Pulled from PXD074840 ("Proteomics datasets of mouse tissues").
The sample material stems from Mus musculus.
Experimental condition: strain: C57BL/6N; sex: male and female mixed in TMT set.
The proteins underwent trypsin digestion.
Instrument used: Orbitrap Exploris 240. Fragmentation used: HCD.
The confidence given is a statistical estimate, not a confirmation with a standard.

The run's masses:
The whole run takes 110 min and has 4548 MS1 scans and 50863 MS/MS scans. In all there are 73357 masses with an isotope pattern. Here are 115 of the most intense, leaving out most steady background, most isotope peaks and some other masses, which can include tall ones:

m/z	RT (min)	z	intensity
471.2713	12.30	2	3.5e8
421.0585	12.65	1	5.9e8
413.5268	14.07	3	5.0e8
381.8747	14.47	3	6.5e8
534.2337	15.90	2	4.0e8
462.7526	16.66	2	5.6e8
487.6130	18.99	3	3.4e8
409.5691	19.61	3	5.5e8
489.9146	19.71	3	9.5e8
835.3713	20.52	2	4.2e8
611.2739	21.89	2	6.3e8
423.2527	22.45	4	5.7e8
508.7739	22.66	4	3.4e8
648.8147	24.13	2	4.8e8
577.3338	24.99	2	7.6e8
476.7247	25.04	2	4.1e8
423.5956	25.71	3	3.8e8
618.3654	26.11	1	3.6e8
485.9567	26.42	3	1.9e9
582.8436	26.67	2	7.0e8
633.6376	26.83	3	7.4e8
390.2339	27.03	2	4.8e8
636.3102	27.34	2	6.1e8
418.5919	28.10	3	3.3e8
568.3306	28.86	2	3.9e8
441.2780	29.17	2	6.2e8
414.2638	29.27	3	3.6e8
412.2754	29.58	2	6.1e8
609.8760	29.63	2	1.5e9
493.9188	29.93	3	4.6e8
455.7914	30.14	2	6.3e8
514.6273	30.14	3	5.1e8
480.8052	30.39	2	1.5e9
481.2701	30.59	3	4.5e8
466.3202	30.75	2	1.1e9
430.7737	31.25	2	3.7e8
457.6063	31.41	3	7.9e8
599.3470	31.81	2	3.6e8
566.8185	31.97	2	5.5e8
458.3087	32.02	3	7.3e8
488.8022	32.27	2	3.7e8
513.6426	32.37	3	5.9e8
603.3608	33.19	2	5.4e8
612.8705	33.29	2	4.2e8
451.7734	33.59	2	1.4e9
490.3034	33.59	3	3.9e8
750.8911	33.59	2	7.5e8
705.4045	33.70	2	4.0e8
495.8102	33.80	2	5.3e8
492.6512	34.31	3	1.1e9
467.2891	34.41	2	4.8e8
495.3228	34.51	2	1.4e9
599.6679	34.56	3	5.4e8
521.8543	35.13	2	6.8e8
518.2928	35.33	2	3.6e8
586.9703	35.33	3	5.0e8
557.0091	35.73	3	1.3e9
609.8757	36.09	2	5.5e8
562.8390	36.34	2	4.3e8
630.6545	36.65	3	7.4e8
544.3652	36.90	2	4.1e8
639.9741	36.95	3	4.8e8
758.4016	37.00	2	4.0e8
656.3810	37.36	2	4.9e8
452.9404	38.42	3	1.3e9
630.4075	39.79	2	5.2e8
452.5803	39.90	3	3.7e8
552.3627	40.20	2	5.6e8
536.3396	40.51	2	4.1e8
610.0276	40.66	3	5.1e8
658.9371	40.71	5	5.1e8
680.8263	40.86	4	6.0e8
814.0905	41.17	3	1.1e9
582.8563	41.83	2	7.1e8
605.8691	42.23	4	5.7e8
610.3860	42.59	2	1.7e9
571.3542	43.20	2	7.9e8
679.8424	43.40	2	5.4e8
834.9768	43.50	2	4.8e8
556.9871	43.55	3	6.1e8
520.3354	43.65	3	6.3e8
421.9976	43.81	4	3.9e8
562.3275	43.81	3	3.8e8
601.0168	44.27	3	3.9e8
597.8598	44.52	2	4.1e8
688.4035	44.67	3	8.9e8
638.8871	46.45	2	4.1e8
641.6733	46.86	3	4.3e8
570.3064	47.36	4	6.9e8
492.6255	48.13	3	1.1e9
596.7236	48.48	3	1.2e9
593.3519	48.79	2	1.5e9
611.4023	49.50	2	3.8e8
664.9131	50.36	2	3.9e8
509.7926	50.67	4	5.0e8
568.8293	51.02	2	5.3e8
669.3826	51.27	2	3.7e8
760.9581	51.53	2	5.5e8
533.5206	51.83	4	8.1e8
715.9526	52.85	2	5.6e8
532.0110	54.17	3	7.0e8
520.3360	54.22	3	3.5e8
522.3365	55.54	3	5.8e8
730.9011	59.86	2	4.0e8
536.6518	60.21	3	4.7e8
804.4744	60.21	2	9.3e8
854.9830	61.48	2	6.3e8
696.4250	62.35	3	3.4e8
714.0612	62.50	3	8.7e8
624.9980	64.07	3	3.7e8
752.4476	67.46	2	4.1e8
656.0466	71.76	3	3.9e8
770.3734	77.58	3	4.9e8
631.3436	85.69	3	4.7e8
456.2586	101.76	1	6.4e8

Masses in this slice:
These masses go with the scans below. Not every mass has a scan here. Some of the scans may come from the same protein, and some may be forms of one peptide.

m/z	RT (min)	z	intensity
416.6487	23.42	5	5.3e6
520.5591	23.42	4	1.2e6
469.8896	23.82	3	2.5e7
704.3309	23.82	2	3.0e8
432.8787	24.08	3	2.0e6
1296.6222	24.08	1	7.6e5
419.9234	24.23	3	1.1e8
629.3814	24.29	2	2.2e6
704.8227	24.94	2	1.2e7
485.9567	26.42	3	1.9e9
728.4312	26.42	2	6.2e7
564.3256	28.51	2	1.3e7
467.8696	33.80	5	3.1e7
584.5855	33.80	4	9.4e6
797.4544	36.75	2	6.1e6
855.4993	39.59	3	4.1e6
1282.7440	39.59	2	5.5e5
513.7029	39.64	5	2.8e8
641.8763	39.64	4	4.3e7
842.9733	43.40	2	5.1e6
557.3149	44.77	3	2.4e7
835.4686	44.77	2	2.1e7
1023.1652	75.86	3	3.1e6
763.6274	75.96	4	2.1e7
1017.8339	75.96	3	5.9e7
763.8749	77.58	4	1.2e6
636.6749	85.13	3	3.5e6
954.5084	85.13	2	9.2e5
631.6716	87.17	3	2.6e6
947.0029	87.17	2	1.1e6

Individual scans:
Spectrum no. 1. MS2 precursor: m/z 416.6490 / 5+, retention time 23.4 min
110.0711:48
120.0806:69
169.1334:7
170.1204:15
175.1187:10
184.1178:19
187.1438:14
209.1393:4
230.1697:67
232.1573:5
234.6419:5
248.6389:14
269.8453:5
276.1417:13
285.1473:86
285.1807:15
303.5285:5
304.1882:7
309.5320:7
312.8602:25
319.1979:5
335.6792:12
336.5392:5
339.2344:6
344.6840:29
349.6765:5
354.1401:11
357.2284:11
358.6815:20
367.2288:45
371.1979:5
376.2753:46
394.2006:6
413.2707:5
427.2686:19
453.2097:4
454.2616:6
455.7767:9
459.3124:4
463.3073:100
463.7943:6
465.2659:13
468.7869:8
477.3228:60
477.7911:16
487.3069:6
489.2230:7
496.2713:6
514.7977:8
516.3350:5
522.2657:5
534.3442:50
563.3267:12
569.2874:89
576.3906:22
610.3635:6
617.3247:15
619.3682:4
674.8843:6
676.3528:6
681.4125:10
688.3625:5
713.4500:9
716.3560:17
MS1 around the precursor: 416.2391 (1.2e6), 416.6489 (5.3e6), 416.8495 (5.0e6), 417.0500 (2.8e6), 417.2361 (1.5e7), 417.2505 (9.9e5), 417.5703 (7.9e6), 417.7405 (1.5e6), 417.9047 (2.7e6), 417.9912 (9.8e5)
Possible identities: {"[+229.1629]-HEK[+229.1629]TPVSEHVTK[+229.1629]": 0.99}
Peaks accounted for:
110.07  H immonium
184.12  b1++
230.17  whole tag
248.64  b2++
285.18  b3+++
339.23  a1+
354.14  SEH internal
357.23  y4++
367.23  b1+
376.28  y1+
427.27  b3++
453.21  VSEH internal
459.31  y2-H2O+
465.27  y6++
468.79  b4-H2O++
477.32  y2+
477.79  b4++
496.27  b2+
514.80  y7++
563.33  y8++
576.39  y3+
610.36  b7-H2O++
619.37  b7++
674.88  b8-H2O++
713.45  y4+

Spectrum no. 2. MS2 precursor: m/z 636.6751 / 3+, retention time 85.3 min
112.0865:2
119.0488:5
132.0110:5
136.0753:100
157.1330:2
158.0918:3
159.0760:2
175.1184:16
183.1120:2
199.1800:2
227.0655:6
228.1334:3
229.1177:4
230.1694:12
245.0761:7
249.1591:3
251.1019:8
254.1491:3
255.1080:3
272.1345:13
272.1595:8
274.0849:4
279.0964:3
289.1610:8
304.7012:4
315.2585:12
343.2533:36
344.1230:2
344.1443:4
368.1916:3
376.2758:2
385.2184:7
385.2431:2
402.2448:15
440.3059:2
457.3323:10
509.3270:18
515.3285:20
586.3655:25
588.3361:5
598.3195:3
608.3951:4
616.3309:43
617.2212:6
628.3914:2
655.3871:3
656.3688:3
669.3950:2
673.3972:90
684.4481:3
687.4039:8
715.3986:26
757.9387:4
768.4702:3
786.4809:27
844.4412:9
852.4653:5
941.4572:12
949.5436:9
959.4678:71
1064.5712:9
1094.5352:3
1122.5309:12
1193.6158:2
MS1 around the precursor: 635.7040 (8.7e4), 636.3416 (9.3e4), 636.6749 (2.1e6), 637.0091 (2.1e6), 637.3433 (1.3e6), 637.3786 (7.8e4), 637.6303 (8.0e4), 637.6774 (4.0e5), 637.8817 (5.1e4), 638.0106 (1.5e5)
Possible identities: {"[+229.1629]-LP[+15.9949]C[+57.0215]VEDYLSAILNR": 0.75}
Peaks accounted for:
112.09  R-NH3 immonium
136.08  Y immonium
158.09  y1-NH3+
159.08  SA internal
175.12  y1+
227.07  ED-H2O internal
228.13  LN internal
229.12  VE internal
230.17  whole tag
245.08  ED internal
251.10  DY-CO internal
254.15  LSA-H2O internal
272.13  y2-NH3+
272.16  LSA internal
274.08  P[+15.9949]C[+57.0215] internal
279.10  DY internal
289.16  y2+
315.26  a1+
343.25  b1+
344.14  VED internal
385.22  y3-NH3+
385.24  LSAI internal
402.24  y3+
515.33  y4+
586.37  y5+
588.34  a3+
598.32  b3-H2O+
616.33  b3+
617.22  P[+15.9949]C[+57.0215]VED internal
655.39  y6-H2O+
656.37  y6-NH3+
673.40  y6+
687.40  a4+
715.40  b4+
768.47  y7-H2O+
786.48  y7+
844.44  b5+
941.46  b6-H2O+
949.54  y8+
959.47  b6+
1064.57  y9+
1094.54  a7+
1122.53  b7+
1193.62  y10+

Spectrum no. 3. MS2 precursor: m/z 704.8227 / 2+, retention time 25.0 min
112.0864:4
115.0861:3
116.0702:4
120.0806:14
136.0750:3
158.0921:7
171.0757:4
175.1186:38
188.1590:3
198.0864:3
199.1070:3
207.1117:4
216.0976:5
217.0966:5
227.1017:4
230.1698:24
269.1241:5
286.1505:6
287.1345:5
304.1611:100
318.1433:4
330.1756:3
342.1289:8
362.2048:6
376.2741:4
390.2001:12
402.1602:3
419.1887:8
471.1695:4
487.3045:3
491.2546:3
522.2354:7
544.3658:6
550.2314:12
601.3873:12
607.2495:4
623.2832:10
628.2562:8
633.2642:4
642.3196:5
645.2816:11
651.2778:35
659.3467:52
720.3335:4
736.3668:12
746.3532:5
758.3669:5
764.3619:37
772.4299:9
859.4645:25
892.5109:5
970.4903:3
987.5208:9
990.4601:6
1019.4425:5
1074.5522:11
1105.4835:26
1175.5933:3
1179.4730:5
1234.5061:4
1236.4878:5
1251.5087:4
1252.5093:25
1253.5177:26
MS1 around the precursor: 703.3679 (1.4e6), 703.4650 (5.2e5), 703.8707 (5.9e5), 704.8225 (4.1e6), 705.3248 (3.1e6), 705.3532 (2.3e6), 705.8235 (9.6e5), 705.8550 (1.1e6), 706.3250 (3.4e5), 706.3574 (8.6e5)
Possible identities: {"[+229.1629]-C[+57.0215]C[+57.0215]TLPEDQ[+0.9840]R": 0.99}
Peaks accounted for:
112.09  R-NH3 immonium
158.09  y1-NH3+
175.12  y1+
199.11  PE-CO internal
227.10  PE internal
230.17  whole tag
286.15  y2-H2O+
287.13  y2-NH3+
304.16  y2+
342.13  PED internal
362.20  a1+
390.20  b1+
402.16  y3-NH3+
419.19  y3+
471.17  PEDQ[+0.9840] internal
522.24  a2+
550.23  b2+
623.28  a3+
628.26  y5-NH3+
633.26  b3-H2O+
645.28  y5+
651.28  b3+
736.37  a4+
746.35  b4-H2O+
758.37  y6+
764.36  b4+
990.46  b6+
1019.44  y8+
1105.48  b7+

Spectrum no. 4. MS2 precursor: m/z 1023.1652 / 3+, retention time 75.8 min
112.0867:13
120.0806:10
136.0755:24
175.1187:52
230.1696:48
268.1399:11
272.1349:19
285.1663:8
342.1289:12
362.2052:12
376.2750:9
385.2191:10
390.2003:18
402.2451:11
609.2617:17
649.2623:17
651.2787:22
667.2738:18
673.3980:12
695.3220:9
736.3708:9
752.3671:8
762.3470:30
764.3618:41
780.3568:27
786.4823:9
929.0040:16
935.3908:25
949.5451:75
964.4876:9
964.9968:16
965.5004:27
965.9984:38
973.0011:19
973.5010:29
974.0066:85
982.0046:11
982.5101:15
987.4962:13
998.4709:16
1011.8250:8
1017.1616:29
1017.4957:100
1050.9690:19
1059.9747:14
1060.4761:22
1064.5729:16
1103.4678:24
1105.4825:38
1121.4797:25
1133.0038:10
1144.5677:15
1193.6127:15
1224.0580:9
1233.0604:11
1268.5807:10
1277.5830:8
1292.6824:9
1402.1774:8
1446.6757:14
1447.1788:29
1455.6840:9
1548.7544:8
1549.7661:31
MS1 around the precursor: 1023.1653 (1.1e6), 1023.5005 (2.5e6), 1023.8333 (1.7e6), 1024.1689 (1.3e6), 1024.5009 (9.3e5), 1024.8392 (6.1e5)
Possible identities: unknown

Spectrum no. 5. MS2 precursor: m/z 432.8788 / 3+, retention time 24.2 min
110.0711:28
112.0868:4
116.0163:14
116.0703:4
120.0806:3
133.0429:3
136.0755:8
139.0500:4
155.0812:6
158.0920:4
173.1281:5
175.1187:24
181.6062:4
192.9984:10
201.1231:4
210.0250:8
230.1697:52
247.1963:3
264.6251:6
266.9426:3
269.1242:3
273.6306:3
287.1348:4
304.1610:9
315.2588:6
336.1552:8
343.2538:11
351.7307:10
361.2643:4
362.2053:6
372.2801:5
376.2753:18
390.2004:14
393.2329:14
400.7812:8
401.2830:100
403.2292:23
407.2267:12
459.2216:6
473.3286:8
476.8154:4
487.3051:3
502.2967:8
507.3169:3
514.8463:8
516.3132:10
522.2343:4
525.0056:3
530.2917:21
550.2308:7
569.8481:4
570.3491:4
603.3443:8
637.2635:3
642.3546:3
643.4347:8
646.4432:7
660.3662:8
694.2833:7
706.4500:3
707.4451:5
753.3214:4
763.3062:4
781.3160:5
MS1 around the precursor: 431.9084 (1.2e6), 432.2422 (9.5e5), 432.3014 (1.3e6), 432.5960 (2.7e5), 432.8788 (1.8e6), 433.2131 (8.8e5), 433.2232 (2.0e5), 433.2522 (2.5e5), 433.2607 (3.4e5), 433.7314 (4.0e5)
Possible identities: {"[+229.1629]-C[+57.0215]C[+57.0215]SGSLVER": 0.99}
Peaks accounted for:
112.09  R-NH3 immonium
133.04  C(cam) immonium
158.09  y1-NH3+
175.12  y1+
230.17  whole tag
287.13  y2-NH3+
304.16  y2+
362.21  a1+
390.20  b1+
403.23  y3+
516.31  y4+
522.23  a2+
550.23  b2+
603.34  y5+
637.26  b3+
642.35  y6-H2O+
660.37  y6+
694.28  b4+
753.32  a5+
763.31  b5-H2O+
781.32  b5+

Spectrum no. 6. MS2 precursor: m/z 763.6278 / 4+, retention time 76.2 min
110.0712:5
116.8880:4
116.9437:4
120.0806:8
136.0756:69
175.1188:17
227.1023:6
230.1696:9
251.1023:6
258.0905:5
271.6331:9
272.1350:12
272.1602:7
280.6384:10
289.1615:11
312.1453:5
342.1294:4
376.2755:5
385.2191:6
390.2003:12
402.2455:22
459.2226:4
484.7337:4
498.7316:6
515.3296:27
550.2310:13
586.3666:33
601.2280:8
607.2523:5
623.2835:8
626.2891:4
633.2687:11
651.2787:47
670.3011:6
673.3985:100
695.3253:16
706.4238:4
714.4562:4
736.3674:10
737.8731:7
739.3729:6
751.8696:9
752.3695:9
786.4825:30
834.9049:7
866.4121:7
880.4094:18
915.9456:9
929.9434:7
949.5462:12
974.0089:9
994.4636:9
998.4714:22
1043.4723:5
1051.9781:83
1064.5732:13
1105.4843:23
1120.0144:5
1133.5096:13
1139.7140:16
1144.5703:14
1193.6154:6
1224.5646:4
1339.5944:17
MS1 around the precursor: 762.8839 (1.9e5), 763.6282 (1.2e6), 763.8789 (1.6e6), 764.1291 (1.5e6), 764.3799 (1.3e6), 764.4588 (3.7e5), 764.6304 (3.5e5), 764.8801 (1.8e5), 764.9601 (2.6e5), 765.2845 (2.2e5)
Against scan 3, the neutral mass is about 1642.85 Da heavier. Shared peaks include scan 3's b1+, b2+, b3+, b7+ and y1+.
Possible identities: {"[+229.1629]-C[+57.0215]C[+57.0215]TLPEDQRLPC[+57.0215]VEDYLSAILNR": 0.99}
Peaks accounted for:
136.08  Y immonium
175.12  y1+
227.10  PE internal
230.17  whole tag
258.09  PC[+57.0215] internal
272.14  y2-NH3+
272.16  LSA internal
289.16  y2+
342.13  PED internal
385.22  y3-NH3+
390.20  b1+
402.25  y3+
515.33  y4+
550.23  b2+
586.37  y5+
601.23  PC[+57.0215]VED internal
623.28  a3+
626.29  PEDQR internal
633.27  b3-H2O+
651.28  b3+
673.40  y6+
695.33  b9++
739.37  PEDQRL internal
751.87  b10++
752.37  b10++ iso1
786.48  y7+
880.41  b12++
929.94  b13++
949.55  y8+
974.01  y16++
994.46  b14++
1043.47  b15-NH3++
1051.98  b15++
1064.57  y9+
1105.48  b7+
1133.51  b16++
1144.57  y19++
1193.62  y10+
1224.56  b18-H2O++

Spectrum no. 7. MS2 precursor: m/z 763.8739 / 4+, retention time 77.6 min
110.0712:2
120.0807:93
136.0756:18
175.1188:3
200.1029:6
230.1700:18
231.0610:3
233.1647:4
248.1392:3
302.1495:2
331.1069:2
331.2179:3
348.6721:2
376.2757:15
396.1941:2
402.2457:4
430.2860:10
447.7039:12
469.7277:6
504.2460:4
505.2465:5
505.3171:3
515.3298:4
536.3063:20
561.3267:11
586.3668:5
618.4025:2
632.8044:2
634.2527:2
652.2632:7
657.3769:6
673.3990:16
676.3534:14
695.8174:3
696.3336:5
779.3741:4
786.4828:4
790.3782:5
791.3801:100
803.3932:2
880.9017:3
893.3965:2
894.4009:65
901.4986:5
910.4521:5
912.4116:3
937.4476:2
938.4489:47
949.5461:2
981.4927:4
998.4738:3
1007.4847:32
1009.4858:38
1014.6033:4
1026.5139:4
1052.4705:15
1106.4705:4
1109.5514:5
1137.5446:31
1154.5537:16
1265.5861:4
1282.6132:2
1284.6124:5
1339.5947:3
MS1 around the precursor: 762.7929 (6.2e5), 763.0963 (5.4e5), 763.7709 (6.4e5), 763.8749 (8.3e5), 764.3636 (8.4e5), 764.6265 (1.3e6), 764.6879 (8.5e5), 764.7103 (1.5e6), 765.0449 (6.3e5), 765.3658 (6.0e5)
Possible identities: unknown

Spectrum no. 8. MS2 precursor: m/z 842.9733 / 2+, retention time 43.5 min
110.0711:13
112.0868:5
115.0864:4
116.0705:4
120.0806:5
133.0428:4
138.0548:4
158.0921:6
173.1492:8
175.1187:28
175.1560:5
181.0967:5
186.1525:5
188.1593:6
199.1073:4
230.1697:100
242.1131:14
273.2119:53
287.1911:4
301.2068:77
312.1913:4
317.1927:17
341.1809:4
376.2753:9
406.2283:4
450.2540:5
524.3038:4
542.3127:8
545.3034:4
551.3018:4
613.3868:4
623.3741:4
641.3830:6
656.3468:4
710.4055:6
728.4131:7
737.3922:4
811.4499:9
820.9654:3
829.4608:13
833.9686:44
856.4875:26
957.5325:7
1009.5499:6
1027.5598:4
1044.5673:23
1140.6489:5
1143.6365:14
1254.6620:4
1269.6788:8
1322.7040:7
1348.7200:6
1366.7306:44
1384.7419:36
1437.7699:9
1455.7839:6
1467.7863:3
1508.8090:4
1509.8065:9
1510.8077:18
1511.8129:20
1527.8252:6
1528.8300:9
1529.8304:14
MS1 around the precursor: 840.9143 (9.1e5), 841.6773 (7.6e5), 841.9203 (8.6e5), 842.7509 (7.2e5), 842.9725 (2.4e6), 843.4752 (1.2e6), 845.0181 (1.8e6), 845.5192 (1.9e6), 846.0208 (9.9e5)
Possible identities: {"[+229.1629]-AP[+15.9949]QVSTPTLVEAAR": 0.75}
Peaks accounted for:
112.09  R-NH3 immonium
158.09  y1-NH3+
175.12  y1+
181.10  TP-H2O internal
199.11  TP internal
230.17  whole tag
242.11  P[+15.9949]Q internal
273.21  a1+
301.21  b1+
312.19  PTL internal
317.19  y3+
341.18  P[+15.9949]QV internal
524.30  b3-H2O+
542.31  b3+
545.30  y5+
613.39  a4+
623.37  b4-H2O+
641.38  b4+
710.41  b5-H2O+
728.41  b5+
811.45  b6-H2O+
829.46  b6+
833.97  p-H2O++
856.49  y8+
957.53  y9+
1009.55  b8-H2O+
1027.56  b8+
1044.57  y10+
1140.65  b9+
1143.64  y11+
1254.66  y12-NH3+
1366.73  y13-H2O+
1384.74  y13+

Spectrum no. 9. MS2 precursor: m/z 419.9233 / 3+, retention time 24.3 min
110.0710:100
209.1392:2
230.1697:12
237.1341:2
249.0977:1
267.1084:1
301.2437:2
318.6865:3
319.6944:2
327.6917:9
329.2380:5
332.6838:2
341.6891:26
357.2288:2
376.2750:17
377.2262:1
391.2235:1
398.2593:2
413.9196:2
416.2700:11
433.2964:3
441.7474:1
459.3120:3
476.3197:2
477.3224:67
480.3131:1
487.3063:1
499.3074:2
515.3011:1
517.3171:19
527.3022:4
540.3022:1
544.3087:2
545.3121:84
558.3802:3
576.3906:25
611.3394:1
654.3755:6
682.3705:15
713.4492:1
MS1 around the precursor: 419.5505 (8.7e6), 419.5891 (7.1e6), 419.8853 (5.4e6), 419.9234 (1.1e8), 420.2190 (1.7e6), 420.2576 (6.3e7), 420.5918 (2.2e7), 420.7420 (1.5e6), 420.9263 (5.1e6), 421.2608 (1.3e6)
Compared with scan 1, this peptide measures about 821.46 Da lighter. The peaks in common include that scan's y1+, y2+, y3+, y4+ and y4++.
Possible identities: {"[+229.1629]-VSEHVTK[+229.1629]": 0.99}
Peaks accounted for:
110.07  H immonium
209.14  HV-CO internal
230.17  whole tag
237.13  HV internal
249.10  EH-H2O internal
267.11  EH internal
301.24  a1+
329.24  b1+
332.68  b4-H2O++
341.69  b4++
357.23  y4++
376.28  y1+
391.22  b5++
398.26  b2-H2O+
413.92  p-H2O+++
416.27  b2+
441.75  b6++
459.31  y2-H2O+
477.32  y2+
517.32  a3+
527.30  b3-H2O+
545.31  b3+
558.38  y3-H2O+
576.39  y3+
654.38  a4+
682.37  b4+
713.45  y4+

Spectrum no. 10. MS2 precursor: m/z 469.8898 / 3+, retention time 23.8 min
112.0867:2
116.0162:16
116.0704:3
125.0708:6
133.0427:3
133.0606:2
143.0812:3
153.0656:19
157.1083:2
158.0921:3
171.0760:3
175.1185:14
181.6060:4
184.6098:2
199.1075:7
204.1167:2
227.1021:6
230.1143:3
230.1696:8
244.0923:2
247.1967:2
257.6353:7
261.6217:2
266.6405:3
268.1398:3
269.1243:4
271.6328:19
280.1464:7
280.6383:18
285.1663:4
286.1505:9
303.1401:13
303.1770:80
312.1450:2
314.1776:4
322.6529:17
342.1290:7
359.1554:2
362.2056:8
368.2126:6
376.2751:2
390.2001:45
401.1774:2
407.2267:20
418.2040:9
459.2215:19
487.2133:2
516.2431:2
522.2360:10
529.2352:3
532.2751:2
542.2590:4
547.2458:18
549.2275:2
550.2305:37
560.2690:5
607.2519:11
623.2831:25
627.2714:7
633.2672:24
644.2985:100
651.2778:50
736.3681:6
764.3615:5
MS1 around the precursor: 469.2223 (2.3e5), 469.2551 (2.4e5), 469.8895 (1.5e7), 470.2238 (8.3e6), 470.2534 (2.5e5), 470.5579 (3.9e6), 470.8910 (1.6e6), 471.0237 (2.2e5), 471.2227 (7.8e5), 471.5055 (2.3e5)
Compared with scan 3, this peptide measures about 0.98 Da lighter. Recurring here: that scan's b1+, b2+, b3+, b4+ and y1+. Shifted by that mass: that scan's y2+ to 303.18, y3+ to 418.20, y5+ to 644.30.
Possible identities: {"[+229.1629]-C[+57.0215]C[+57.0215]TLPEDQR": 0.99}
Peaks accounted for:
112.09  R-NH3 immonium
133.04  C(cam) immonium
157.11  y1-H2O+
158.09  y1-NH3+
175.12  y1+
199.11  PE-CO internal
227.10  PE internal
230.17  whole tag
244.09  DQ internal
285.17  y2-H2O+
286.15  y2-NH3+
303.18  y2+
322.65  y5++
342.13  PED internal
362.21  a1+
390.20  b1+
401.18  y3-NH3+
418.20  y3+
522.24  a2+
529.24  y4-H2O+
547.25  y4+
550.23  b2+
623.28  a3+
627.27  y5-NH3+
633.27  b3-H2O+
644.30  y5+
651.28  b3+
736.37  a4+
764.36  b4+

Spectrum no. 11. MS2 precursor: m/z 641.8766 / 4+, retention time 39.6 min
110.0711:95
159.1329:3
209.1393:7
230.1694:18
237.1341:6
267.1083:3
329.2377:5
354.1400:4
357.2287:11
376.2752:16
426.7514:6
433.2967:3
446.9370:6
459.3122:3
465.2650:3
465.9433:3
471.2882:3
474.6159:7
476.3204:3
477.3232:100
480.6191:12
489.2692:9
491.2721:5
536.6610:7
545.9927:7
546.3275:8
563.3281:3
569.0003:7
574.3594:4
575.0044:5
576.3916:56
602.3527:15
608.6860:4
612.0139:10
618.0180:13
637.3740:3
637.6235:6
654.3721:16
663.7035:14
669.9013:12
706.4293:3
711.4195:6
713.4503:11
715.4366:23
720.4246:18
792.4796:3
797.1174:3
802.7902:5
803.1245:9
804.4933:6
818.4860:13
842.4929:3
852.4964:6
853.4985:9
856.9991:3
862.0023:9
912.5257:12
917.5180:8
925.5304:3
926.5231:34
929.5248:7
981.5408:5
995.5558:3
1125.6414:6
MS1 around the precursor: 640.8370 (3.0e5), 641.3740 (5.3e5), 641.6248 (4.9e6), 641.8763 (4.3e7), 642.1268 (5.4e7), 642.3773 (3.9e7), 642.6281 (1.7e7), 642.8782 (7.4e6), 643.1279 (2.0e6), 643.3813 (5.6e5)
Relative to scan 1, the neutral mass is about 485.27 Da heavier. Recurring here: scan 1's y1+, y2+, y3+, y4+, y4++, y6++ and y8++. Moved by the same mass, divided by the ion's charge: that scan's b1+ to 852.50 (b5+ here), b1++ to 426.75 (b5++ here), b2+ to 981.54 (b6+ here), b2++ to 491.27 (b6++ here), b3++ to 669.90 (b7++ here).
Possible identities: {"[+229.1629]-VC[+57.0215]LLHEK[+229.1629]TPVSEHVTK[+229.1629]": 0.99}
Peaks accounted for:
110.07  H immonium
209.14  HV-CO internal
230.17  whole tag
237.13  HV internal
267.11  HE internal
329.24  b1+
354.14  SEH internal
357.23  y4++
376.28  y1+
426.75  b5++
446.94  b7+++
459.31  y2-H2O+
465.27  y6++
477.32  y2+
480.62  b8+++
489.27  b2+
491.27  b6++
545.99  b10+++
546.33  b10+++ iso1
563.33  y8++
574.36  a3+
575.00  b11+++
576.39  y3+
602.35  b3+
618.02  b12+++
637.37  p-H2O++++
637.62  p-NH3++++
663.70  b13+++
669.90  b7++
711.42  b8-H2O++
713.45  y4+
715.44  b4+
720.42  b8++
792.48  y10++
818.49  b10++
842.49  y5+
852.50  b5+
857.00  y11++
862.00  b11++
917.52  b12-H2O++
925.53  y12++
926.52  b12++
929.52  y6+
981.54  b6+
1125.64  y8+

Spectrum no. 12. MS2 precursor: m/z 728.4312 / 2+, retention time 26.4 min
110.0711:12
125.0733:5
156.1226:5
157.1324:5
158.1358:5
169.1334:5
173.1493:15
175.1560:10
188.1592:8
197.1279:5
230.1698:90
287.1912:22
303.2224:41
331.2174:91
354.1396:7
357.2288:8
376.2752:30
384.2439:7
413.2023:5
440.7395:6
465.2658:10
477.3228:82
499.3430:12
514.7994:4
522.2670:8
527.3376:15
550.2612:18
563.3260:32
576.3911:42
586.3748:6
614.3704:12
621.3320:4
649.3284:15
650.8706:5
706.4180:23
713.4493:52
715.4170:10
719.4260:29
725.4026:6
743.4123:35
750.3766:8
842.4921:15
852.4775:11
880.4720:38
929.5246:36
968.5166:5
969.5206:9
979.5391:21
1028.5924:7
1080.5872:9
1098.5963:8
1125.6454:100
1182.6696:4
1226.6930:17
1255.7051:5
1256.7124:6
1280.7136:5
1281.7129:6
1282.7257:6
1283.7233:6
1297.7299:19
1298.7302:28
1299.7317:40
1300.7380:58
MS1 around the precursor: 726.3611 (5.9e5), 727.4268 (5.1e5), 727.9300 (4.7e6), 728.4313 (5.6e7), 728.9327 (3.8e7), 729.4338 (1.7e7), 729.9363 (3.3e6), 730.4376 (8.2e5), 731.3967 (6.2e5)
Relative to scan 9, this peptide measures about 198.10 Da heavier. Recurring here: scan 9's y1+, y2+, y3+, y4+ and y4++. Shifted by that mass, divided by the ion's charge: that scan's b1+ to 527.34 (b3+ here), b2+ to 614.37 (b4+ here), b3+ to 743.41 (b5+ here), b4+ to 880.47 (b6+ here), b4++ to 440.74 (b6++ here).
Possible identities: {"[+229.1629]-TPVSEHVTK[+229.1629]": 0.99}
Peaks accounted for:
110.07  H immonium
169.13  PV-CO internal
197.13  PV internal
230.17  whole tag
303.22  a1+
331.22  b1+
354.14  SEH internal
357.23  y4++
376.28  y1+
413.20  PVSE internal
440.74  b6++
465.27  y6++
477.32  y2+
499.34  a3+
514.80  y7++
527.34  b3+
550.26  PVSEH internal
563.33  y8++
576.39  y3+
586.37  a4+
614.37  b4+
649.33  PVSEHV internal
713.45  y4+
715.42  a5+
719.43  p-H2O++
725.40  b5-H2O+
743.41  b5+
842.49  y5+
852.48  a6+
880.47  b6+
929.52  y6+
979.54  b7+
1028.59  y7+
1080.59  b8+
1125.65  y8+

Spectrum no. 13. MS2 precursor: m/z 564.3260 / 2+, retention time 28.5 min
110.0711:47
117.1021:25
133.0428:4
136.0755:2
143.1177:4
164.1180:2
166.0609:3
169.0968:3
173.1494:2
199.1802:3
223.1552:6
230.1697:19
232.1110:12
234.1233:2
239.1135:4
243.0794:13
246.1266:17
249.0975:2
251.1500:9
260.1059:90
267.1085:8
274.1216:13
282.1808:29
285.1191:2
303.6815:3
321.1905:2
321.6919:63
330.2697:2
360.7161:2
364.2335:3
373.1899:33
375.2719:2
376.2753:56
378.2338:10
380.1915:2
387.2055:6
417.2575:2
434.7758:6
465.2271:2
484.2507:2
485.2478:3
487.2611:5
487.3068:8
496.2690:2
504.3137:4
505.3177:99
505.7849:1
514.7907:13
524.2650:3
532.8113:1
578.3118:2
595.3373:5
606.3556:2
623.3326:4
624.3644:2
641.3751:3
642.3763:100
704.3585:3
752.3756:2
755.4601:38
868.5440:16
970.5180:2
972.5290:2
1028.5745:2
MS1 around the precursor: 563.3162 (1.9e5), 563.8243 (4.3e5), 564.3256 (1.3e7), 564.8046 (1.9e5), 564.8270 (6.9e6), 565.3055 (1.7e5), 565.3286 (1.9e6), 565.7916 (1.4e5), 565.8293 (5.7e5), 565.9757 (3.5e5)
Possible identities: {"VC[+57.0215]LLHEK[+229.1629]": 0.99}
Peaks accounted for:
110.07  H immonium
133.04  C(cam) immonium
223.16  LH-CO internal
230.17  whole tag
232.11  a2+
239.11  HE-CO internal
246.13  C[+57.0215]L-CO internal
249.10  HE-H2O internal
251.15  LH internal
260.11  b2+
267.11  HE internal
274.12  C[+57.0215]L internal
364.23  LLH internal
373.19  b3+
376.28  y1+
378.23  y4++
380.19  LHE internal
387.21  C[+57.0215]LL internal
434.78  y5++
487.31  y2-H2O+
505.32  y2+
505.78  y6-H2O++
514.79  y6++
524.27  C[+57.0215]LLH internal
595.34  a5+
623.33  b5+
624.36  y3-H2O+
642.38  y3+
752.38  b6+
755.46  y4+
868.54  y5+
1028.57  y6+

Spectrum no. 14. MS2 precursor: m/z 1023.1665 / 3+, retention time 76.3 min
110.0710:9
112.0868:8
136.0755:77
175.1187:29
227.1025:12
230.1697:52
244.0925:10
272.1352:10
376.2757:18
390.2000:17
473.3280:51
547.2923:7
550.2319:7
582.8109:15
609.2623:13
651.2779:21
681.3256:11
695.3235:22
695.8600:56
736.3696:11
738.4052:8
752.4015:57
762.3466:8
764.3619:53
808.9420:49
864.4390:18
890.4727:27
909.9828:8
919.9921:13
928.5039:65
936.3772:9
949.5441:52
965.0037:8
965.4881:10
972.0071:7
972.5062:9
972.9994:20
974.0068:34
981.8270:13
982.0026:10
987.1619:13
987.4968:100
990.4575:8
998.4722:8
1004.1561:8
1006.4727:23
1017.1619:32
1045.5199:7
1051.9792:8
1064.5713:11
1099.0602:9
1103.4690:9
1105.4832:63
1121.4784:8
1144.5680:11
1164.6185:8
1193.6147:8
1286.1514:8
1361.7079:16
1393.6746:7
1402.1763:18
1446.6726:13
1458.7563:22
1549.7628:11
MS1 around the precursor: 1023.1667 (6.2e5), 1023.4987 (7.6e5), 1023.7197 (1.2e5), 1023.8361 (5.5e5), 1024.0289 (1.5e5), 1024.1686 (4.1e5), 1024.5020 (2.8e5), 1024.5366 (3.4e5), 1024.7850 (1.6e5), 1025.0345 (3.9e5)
Compared with scan 6, the neutral mass is about 16.00 Da heavier. Recurring here: scan 6's b2+, b3+, b7+, b9++, y1+, y8+, y9+ and y10+. Moved by the same mass, divided by the ion's charge: scan 6's y16++ to 982.00.
Possible identities: {"[+229.1629]-C[+57.0215]C[+57.0215]TLPEDQRLP[+15.9949]C[+57.0215]VEDYLSAILNR": 0.55}
Peaks accounted for:
112.09  R-NH3 immonium
136.08  Y immonium
175.12  y1+
230.17  whole tag
272.14  y2-NH3+
390.20  b1+
550.23  b2+
651.28  b3+
695.32  b9++
736.37  a4+
764.36  b4+
949.54  y8+
973.00  y16-H2O++
982.00  y16++
990.46  b6+
1017.16  p-H2O+++
1064.57  y9+
1105.48  b7+
1193.61  y10+

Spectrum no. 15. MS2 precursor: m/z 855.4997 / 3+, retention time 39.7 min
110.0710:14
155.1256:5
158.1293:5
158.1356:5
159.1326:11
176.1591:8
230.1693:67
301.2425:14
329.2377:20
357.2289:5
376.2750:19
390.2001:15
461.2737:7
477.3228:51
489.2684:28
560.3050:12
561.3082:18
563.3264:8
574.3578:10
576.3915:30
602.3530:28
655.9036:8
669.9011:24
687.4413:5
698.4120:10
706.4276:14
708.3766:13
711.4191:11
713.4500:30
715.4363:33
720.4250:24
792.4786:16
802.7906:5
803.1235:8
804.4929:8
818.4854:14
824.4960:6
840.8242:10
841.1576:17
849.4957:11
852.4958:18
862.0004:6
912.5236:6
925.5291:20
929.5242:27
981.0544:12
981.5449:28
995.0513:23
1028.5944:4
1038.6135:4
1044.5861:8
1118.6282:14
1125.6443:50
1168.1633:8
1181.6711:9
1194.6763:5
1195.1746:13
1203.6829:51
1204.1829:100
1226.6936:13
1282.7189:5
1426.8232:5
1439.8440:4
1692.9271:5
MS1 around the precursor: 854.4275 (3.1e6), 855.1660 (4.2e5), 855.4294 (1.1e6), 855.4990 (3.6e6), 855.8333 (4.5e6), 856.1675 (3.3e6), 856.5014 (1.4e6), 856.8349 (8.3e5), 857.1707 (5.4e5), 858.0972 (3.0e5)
Same neutral mass as scan 11, in a different charge state and at about the same time. Shared peaks include scan 11's y3+, y4+, y4++, y6+, y8+, y8++, y10++ and y12++.
Possible identities: {"[+229.1629]-VC[+57.0215]LLHEK[+229.1629]TPVSEHVTK[+229.1629]": 0.99}
Peaks accounted for:
110.07  H immonium
230.17  whole tag
301.24  a1+
329.24  b1+
357.23  y4++
376.28  y1+
461.27  a2+
477.32  y2+
489.27  b2+
563.33  y8++
574.36  a3+
576.39  y3+
602.35  b3+
669.90  b7++
687.44  a4+
711.42  b8-H2O++
713.45  y4+
715.44  b4+
720.43  b8++
792.48  y10++
818.49  b10++
824.50  a5+
849.50  p-H2O+++
852.50  b5+
862.00  b11++
925.53  y12++
929.52  y6+
981.54  b6+
995.05  b13++
1028.59  y7+
1038.61  y14++
1044.59  b14++
1118.63  y15++
1125.64  y8+
1226.69  y9+
1439.84  b8+

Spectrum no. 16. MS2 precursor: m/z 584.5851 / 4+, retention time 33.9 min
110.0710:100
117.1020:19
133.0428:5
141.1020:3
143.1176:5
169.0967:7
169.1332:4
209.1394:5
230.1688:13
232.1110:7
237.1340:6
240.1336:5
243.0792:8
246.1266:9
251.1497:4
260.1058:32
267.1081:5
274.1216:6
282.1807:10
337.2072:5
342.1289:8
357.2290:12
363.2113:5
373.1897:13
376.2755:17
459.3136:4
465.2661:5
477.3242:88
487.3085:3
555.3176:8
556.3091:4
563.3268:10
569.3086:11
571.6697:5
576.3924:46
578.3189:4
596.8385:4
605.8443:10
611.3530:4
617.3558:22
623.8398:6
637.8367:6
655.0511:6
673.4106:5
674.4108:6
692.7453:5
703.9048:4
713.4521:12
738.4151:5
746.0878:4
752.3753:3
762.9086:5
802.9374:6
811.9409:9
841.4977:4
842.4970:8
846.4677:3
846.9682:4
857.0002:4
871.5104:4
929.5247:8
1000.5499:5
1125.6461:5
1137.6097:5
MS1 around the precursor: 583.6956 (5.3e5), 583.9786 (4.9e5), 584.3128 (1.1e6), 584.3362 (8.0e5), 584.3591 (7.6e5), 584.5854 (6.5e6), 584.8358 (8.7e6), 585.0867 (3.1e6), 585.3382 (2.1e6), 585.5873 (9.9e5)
Against scan 15, the neutral mass is about 229.17 Da lighter. Shared peaks include scan 15's y1+, y2+, y3+, y4+, y4++, y6+, y8+ and y8++. Moved by the same mass, divided by the ion's charge: that scan's b2+ to 260.11, b3+ to 373.19, b6+ to 752.38, b7++ to 555.32, b8++ to 605.84.
Possible identities: {"VC[+57.0215]LLHEK[+229.1629]TPVSEHVTK[+229.1629]": 0.99}
Peaks accounted for:
110.07  H immonium
133.04  C(cam) immonium
209.14  HV-CO internal
230.17  whole tag
232.11  a2+
237.13  HV internal
246.13  C[+57.0215]L-CO internal
251.15  LH internal
260.11  b2+
267.11  HE internal
274.12  C[+57.0215]L internal
357.23  y4++
373.19  b3+
376.28  y1+
459.31  y2-H2O+
465.27  y6++
477.32  y2+
487.31  EK[+229.1629] internal
555.32  b7++
563.33  y8++
571.67  y11+++
576.39  y3+
596.84  b8-H2O++
605.84  b8++
617.36  y12+++
655.05  y13+++
692.75  y14+++
703.90  b10++
713.45  y4+
738.42  b11-H2O++
746.09  y15+++
752.38  b6+
802.94  b12-H2O++
811.94  b12++
842.50  y5+
857.00  y11++
929.52  y6+
1125.65  y8+

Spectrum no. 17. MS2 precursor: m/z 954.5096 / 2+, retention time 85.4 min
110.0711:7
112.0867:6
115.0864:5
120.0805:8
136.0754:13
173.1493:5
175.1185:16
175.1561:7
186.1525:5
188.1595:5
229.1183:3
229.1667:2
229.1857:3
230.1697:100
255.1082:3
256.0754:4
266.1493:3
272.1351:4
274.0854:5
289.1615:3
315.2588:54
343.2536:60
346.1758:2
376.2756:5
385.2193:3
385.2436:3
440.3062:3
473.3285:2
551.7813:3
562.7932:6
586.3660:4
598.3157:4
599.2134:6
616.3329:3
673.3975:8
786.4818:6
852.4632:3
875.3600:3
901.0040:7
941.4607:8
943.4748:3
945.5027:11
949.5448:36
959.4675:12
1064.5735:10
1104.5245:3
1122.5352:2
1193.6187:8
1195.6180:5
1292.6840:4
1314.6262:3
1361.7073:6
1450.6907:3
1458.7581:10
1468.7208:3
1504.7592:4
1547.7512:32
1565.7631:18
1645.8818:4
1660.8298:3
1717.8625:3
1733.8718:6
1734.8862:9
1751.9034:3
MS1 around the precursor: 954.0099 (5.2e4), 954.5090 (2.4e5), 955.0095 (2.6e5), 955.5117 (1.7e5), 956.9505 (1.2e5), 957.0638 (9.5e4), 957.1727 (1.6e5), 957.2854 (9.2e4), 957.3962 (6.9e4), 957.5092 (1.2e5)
Relative to scan 6, this peptide measures about 1143.48 Da lighter. Shared peaks include scan 6's y1+, y2+, y5+, y6+, y7+, y8+, y9+ and y10+.
Possible identities: {"[+229.1629]-LP[+15.9949]C[+57.0215]VEDYLSAILNR": 0.75}
Peaks accounted for:
112.09  R-NH3 immonium
136.08  Y immonium
175.12  y1+
229.12  VE internal
230.17  whole tag
272.14  y2-NH3+
274.09  P[+15.9949]C[+57.0215] internal
289.16  y2+
315.26  a1+
343.25  b1+
385.22  y3-NH3+
385.24  LSAI internal
586.37  y5+
598.32  b3-H2O+
616.33  b3+
673.40  y6+
786.48  y7+
941.46  b6-H2O+
945.50  p-H2O++
949.54  y8+
959.47  b6+
1064.57  y9+
1104.52  b7-H2O+
1122.54  b7+
1193.62  y10+
1292.68  y11+
1547.75  y13-H2O+
1565.76  y13+

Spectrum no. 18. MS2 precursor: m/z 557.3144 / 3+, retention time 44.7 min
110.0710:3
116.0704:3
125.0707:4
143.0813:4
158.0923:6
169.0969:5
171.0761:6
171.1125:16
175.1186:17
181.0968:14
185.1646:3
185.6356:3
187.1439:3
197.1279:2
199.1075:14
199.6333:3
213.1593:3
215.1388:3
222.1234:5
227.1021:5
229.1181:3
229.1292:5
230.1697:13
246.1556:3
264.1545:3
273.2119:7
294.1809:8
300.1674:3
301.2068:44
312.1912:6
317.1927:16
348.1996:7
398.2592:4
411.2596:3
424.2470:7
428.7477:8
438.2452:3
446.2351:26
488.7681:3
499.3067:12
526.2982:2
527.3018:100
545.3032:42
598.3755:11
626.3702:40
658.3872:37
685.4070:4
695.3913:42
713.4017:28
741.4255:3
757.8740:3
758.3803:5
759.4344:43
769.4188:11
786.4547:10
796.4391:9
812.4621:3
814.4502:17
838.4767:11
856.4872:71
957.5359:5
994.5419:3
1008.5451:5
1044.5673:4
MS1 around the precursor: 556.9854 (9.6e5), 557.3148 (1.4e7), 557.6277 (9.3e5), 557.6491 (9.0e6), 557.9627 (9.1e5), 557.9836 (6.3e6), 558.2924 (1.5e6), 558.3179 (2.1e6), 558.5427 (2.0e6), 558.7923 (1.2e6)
Possible identities: {"[+229.1629]-APQ[+0.9840]VSTPTLVEAAR": 0.99}
Peaks accounted for:
143.08  AA internal
158.09  y1-NH3+
171.11  TP-CO internal
175.12  y1+
181.10  TP-H2O internal
185.16  LV-CO internal
187.14  TL-CO internal
197.13  TL-H2O internal
199.11  TP internal
213.16  LV internal
215.14  TL internal
227.10  PQ[+0.9840] internal
229.12  Q[+0.9840]V internal
229.13  y2-NH3+
230.17  whole tag
246.16  y2+
273.21  a1+
294.18  PTL-H2O internal
300.17  y3-NH3+
301.21  b1+
312.19  PTL internal
317.19  y3+
398.26  b2+
411.26  PTLV internal
428.75  y8++
446.24  y4+
499.31  a3+
527.30  b3+
545.30  y5+
598.38  a4+
626.37  b4+
658.39  y6+
685.41  a5+
695.39  b5-H2O+
713.40  b5+
741.43  y7-H2O+
759.43  y7+
786.45  a6+
796.44  b6-H2O+
814.45  b6+
838.48  y8-H2O+
856.49  y8+
957.54  y9+
994.54  b8-H2O+
1044.57  y10+

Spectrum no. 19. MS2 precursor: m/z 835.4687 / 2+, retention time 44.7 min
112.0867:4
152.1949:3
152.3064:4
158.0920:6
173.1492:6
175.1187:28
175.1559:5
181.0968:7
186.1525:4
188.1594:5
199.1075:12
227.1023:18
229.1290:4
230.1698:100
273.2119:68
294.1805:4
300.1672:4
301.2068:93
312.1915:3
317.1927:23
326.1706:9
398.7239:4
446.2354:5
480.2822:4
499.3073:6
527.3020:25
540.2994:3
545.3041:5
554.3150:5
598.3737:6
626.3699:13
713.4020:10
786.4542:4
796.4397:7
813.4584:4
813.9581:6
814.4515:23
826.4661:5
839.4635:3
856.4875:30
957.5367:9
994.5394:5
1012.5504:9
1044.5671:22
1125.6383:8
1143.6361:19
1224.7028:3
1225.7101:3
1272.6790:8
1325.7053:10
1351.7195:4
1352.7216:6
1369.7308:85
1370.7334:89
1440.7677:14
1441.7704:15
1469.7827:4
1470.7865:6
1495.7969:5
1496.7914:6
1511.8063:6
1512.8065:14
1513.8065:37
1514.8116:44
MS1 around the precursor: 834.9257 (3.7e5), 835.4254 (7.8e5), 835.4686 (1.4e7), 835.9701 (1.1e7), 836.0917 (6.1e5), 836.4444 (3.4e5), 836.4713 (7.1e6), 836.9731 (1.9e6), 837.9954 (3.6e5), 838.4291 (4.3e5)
Same neutral mass as scan 18, in a different charge state and at about the same time. Recurring here: that scan's b6+, y1+, y3+, y4+, y5+, y8+, y9+ and y10+.
Possible identities: {"[+229.1629]-APQ[+0.9840]VSTPTLVEAAR": 0.99}
Peaks accounted for:
112.09  R-NH3 immonium
158.09  y1-NH3+
175.12  y1+
181.10  TP-H2O internal
199.11  TP internal
227.10  PQ[+0.9840] internal
229.13  y2-NH3+
230.17  whole tag
273.21  a1+
294.18  PTL-H2O internal
300.17  y3-NH3+
301.21  b1+
312.19  PTL internal
317.19  y3+
326.17  PQ[+0.9840]V internal
446.24  y4+
499.31  a3+
527.30  b3+
540.30  PTLVE internal
545.30  y5+
598.37  a4+
626.37  b4+
713.40  b5+
786.45  a6+
796.44  b6-H2O+
814.45  b6+
826.47  p-H2O++
839.46  y8-NH3+
856.49  y8+
957.54  y9+
994.54  b8-H2O+
1012.55  b8+
1044.57  y10+
1125.64  b9+
1143.64  y11+
1224.70  b10+
1225.71  b10+ iso1
1272.68  y12+
1351.72  y13-H2O+
1352.72  y13-H2O+ iso1
1369.73  y13+
1370.73  y13+ iso1

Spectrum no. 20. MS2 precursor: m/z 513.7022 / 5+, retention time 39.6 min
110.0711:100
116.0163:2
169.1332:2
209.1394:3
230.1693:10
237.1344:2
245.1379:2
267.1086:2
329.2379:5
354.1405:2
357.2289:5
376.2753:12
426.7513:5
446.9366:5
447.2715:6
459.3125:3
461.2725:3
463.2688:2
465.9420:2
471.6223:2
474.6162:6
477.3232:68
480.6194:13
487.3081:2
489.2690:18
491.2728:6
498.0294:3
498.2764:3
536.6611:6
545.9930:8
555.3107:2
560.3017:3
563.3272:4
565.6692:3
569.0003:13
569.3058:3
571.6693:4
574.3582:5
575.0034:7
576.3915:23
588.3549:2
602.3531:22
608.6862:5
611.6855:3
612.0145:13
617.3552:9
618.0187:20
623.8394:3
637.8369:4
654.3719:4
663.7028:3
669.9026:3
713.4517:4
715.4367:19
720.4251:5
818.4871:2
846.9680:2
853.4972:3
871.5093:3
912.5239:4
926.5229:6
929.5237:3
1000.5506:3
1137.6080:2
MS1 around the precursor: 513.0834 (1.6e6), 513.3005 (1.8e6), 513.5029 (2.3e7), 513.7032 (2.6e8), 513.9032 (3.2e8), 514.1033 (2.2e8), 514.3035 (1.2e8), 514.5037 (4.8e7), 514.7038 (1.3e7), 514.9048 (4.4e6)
Same neutral mass as scan 15, at another charge and at about the same time. Shared peaks include that scan's b10++, y1+, y2+, y3+, y4+, y4++, y6+ and y8++.
Possible identities: {"[+229.1629]-VC[+57.0215]LLHEK[+229.1629]TPVSEHVTK[+229.1629]": 0.99}
Peaks accounted for:
110.07  H immonium
209.14  HV-CO internal
230.17  whole tag
237.13  HV internal
267.11  HE internal
329.24  b1+
354.14  SEH internal
357.23  y4++
376.28  y1+
426.75  b5++
446.94  b7+++
447.27  b7+++ iso1
459.31  y2-H2O+
461.27  a2+
477.32  y2+
480.62  b8+++
487.31  EK[+229.1629] internal
489.27  b2+
491.27  b6++
545.99  b10+++
563.33  y8++
571.67  y11+++
574.36  a3+
575.00  b11+++
576.39  y3+
588.35  EK[+229.1629]T internal
602.35  b3+
617.36  y12+++
618.02  b12+++
663.70  b13+++
669.90  b7++
713.45  y4+
715.44  b4+
720.43  b8++
818.49  b10++
926.52  b12++
929.52  y6+

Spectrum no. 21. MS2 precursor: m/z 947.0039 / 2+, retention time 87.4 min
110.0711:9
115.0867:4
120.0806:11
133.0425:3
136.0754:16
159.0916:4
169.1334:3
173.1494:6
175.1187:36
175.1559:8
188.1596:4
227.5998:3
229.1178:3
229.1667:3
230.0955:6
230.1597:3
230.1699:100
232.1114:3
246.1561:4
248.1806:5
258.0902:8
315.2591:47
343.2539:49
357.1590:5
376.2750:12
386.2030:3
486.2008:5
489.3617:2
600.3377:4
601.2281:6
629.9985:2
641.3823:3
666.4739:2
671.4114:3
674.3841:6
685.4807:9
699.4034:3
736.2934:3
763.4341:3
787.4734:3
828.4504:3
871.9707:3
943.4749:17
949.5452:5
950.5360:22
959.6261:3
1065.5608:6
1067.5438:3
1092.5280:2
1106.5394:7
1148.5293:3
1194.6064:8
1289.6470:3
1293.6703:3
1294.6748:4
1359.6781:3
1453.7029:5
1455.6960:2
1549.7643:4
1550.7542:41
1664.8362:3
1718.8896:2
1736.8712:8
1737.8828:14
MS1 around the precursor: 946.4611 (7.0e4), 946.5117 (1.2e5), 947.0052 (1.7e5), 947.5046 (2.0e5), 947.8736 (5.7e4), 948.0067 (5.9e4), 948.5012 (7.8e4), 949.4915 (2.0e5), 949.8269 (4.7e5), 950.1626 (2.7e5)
Possible identities: {"[+229.1629]-LPC[+57.0215]VEDYLSAILN[+0.9840]R": 0.99}
Peaks accounted for:
133.04  C(cam) immonium
136.08  Y immonium
175.12  y1+
229.12  VE internal
230.10  PC[+57.0215]-CO internal
230.17  whole tag
258.09  PC[+57.0215] internal
315.26  a1+
343.25  b1+
357.16  PC[+57.0215]V internal
386.20  y3-NH3+
486.20  PC[+57.0215]VE internal
600.34  b3+
601.23  PC[+57.0215]VED internal
671.41  a4+
674.38  y6+
699.40  b4+
787.47  y7+
828.45  b5+
943.47  b6+
950.54  y8+
1065.56  y9+
1106.54  b7+
1194.61  y10+
1293.67  y11+
1294.67  y11+ iso1
1359.68  b10-H2O+
1453.70  y12+
1550.75  y13+
1718.89  b13+

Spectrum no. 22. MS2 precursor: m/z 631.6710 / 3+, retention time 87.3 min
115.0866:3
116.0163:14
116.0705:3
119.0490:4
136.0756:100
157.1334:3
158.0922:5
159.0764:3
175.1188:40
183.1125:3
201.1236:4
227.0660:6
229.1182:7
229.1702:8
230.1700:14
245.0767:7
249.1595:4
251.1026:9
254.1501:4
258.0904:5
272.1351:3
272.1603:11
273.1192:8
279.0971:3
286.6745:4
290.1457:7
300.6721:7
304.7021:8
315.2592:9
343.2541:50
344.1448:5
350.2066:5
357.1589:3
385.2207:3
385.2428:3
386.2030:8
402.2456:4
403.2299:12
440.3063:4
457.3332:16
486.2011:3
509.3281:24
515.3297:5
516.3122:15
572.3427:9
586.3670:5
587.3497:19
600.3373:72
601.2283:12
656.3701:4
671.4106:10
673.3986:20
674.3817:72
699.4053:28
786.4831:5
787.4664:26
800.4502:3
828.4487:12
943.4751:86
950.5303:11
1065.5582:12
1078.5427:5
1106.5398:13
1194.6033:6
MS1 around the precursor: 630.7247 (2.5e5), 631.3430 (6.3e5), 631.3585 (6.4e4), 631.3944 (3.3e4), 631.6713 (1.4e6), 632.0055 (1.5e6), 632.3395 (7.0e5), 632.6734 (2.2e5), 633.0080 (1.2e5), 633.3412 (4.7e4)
The same neutral mass as scan 21, at another charge and at about the same time. The peaks in common include scan 21's b6+, b7+, y1+, y6+, y7+, y8+, y9+ and y10+.
Possible identities: {"[+229.1629]-LPC[+57.0215]VEDYLSAILN[+0.9840]R": 0.99}
Peaks accounted for:
136.08  Y immonium
158.09  y1-NH3+
159.08  SA internal
175.12  y1+
183.11  LS-H2O internal
201.12  LS internal
227.07  ED-H2O internal
229.12  VE internal
230.17  whole tag
245.08  ED internal
251.10  DY-CO internal
254.15  LSA-H2O internal
258.09  PC[+57.0215] internal
272.14  y2-H2O+
272.16  LSA internal
273.12  y2-NH3+
279.10  DY internal
290.15  y2+
315.26  a1+
343.25  b1+
344.14  VED internal
357.16  PC[+57.0215]V internal
385.22  y3-H2O+
385.24  LSAI internal
386.20  y3-NH3+
403.23  y3+
440.31  b2+
486.20  PC[+57.0215]VE internal
516.31  y4+
572.34  a3+
587.35  y5+
600.34  b3+
601.23  PC[+57.0215]VED internal
656.37  y6-H2O+
671.41  a4+
674.38  y6+
699.41  b4+
787.47  y7+
800.45  a5+
828.45  b5+
943.48  b6+
950.53  y8+
1065.56  y9+
1078.54  a7+
1106.54  b7+
1194.60  y10+

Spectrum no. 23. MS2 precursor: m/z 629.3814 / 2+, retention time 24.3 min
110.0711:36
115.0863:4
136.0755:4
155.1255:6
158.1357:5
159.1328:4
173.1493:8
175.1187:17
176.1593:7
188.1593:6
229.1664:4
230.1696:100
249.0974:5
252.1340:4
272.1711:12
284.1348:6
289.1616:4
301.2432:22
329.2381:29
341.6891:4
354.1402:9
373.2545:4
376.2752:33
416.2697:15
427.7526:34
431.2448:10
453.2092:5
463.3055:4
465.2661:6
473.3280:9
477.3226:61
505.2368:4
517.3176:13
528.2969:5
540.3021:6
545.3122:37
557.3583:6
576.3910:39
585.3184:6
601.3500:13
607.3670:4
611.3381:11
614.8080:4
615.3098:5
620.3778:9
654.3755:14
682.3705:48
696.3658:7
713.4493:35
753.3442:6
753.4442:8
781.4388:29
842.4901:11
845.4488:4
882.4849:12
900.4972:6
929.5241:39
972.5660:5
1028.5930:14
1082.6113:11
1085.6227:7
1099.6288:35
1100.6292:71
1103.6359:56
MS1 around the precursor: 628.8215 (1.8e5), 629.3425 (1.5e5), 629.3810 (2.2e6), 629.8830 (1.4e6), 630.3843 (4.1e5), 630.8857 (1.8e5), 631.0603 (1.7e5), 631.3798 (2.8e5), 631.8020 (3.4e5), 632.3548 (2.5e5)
Same neutral mass as scan 9, in a different charge state and at about the same time. The peaks in common include scan 9's b2+, b3+, b4+, b4++, y1+, y2+, y3+ and y4+.
Possible identities: {"[+229.1629]-VSEHVTK[+229.1629]": 0.99}
Peaks accounted for:
110.07  H immonium
230.17  whole tag
301.24  a1+
329.24  b1+
341.69  b4++
354.14  SEH internal
376.28  y1+
416.27  b2+
453.21  SEHV internal
465.27  y6++
477.32  y2+
517.32  a3+
545.31  b3+
576.39  y3+
620.38  p-H2O++
654.38  a4+
682.37  b4+
713.45  y4+
753.44  a5+
781.44  b5+
842.49  y5+
882.48  b6+
929.52  y6+

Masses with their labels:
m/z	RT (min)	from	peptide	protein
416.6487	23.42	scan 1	[+229.1629]-HEK[+229.1629]TPVSEHVTK[+229.1629]	Alb
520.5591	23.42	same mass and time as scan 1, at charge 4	[+229.1629]-HEK[+229.1629]TPVSEHVTK[+229.1629]	Alb
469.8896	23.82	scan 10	[+229.1629]-C[+57.0215]C[+57.0215]TLPEDQR	Alb
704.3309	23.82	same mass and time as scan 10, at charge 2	[+229.1629]-C[+57.0215]C[+57.0215]TLPEDQR	Alb
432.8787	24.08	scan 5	[+229.1629]-C[+57.0215]C[+57.0215]SGSLVER	Alb
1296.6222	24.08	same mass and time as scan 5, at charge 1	[+229.1629]-C[+57.0215]C[+57.0215]SGSLVER	Alb
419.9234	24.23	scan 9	[+229.1629]-VSEHVTK[+229.1629]	Alb
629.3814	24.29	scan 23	[+229.1629]-VSEHVTK[+229.1629]	Alb
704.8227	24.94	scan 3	[+229.1629]-C[+57.0215]C[+57.0215]TLPEDQ[+0.9840]R	Alb
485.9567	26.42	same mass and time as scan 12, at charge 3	[+229.1629]-TPVSEHVTK[+229.1629]	Alb
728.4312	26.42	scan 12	[+229.1629]-TPVSEHVTK[+229.1629]	Alb
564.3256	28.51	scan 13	VC[+57.0215]LLHEK[+229.1629]	Alb
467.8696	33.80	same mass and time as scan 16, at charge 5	VC[+57.0215]LLHEK[+229.1629]TPVSEHVTK[+229.1629]	Alb
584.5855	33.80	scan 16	VC[+57.0215]LLHEK[+229.1629]TPVSEHVTK[+229.1629]	Alb
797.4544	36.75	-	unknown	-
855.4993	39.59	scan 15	[+229.1629]-VC[+57.0215]LLHEK[+229.1629]TPVSEHVTK[+229.1629]	Alb
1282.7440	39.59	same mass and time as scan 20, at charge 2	[+229.1629]-VC[+57.0215]LLHEK[+229.1629]TPVSEHVTK[+229.1629]	Alb
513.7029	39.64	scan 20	[+229.1629]-VC[+57.0215]LLHEK[+229.1629]TPVSEHVTK[+229.1629]	Alb
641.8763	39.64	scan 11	[+229.1629]-VC[+57.0215]LLHEK[+229.1629]TPVSEHVTK[+229.1629]	Alb
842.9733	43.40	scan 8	[+229.1629]-AP[+15.9949]QVSTPTLVEAAR (uncertain)	Alb, if the peptide is right
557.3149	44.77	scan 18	[+229.1629]-APQ[+0.9840]VSTPTLVEAAR	Alb
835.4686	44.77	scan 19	[+229.1629]-APQ[+0.9840]VSTPTLVEAAR	Alb
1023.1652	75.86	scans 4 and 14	[+229.1629]-C[+57.0215]C[+57.0215]TLPEDQRLP[+15.9949]C[+57.0215]VEDYLSAILNR (uncertain)	Alb, if the peptide is right
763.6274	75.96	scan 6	[+229.1629]-C[+57.0215]C[+57.0215]TLPEDQRLPC[+57.0215]VEDYLSAILNR	Alb
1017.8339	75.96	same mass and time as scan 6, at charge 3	[+229.1629]-C[+57.0215]C[+57.0215]TLPEDQRLPC[+57.0215]VEDYLSAILNR	Alb
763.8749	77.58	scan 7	unknown	-
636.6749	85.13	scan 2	[+229.1629]-LP[+15.9949]C[+57.0215]VEDYLSAILNR (uncertain)	Alb, if the peptide is right
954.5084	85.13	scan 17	[+229.1629]-LP[+15.9949]C[+57.0215]VEDYLSAILNR (uncertain)	Alb, if the peptide is right
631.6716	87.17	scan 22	[+229.1629]-LPC[+57.0215]VEDYLSAILN[+0.9840]R	Alb
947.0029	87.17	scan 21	[+229.1629]-LPC[+57.0215]VEDYLSAILN[+0.9840]R	Alb

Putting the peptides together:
- Scans 1, 3, 5, 6, 9, 10, 11, 12, 13, 15, 16, 18, 19, 20, 21, 22 and 23: 10 peptides of Albumin (Alb, P07724). These scans cover residues 439-452 and 461-508 of its 608 residues. Scans 2, 8, 14 and 17 may belong here too.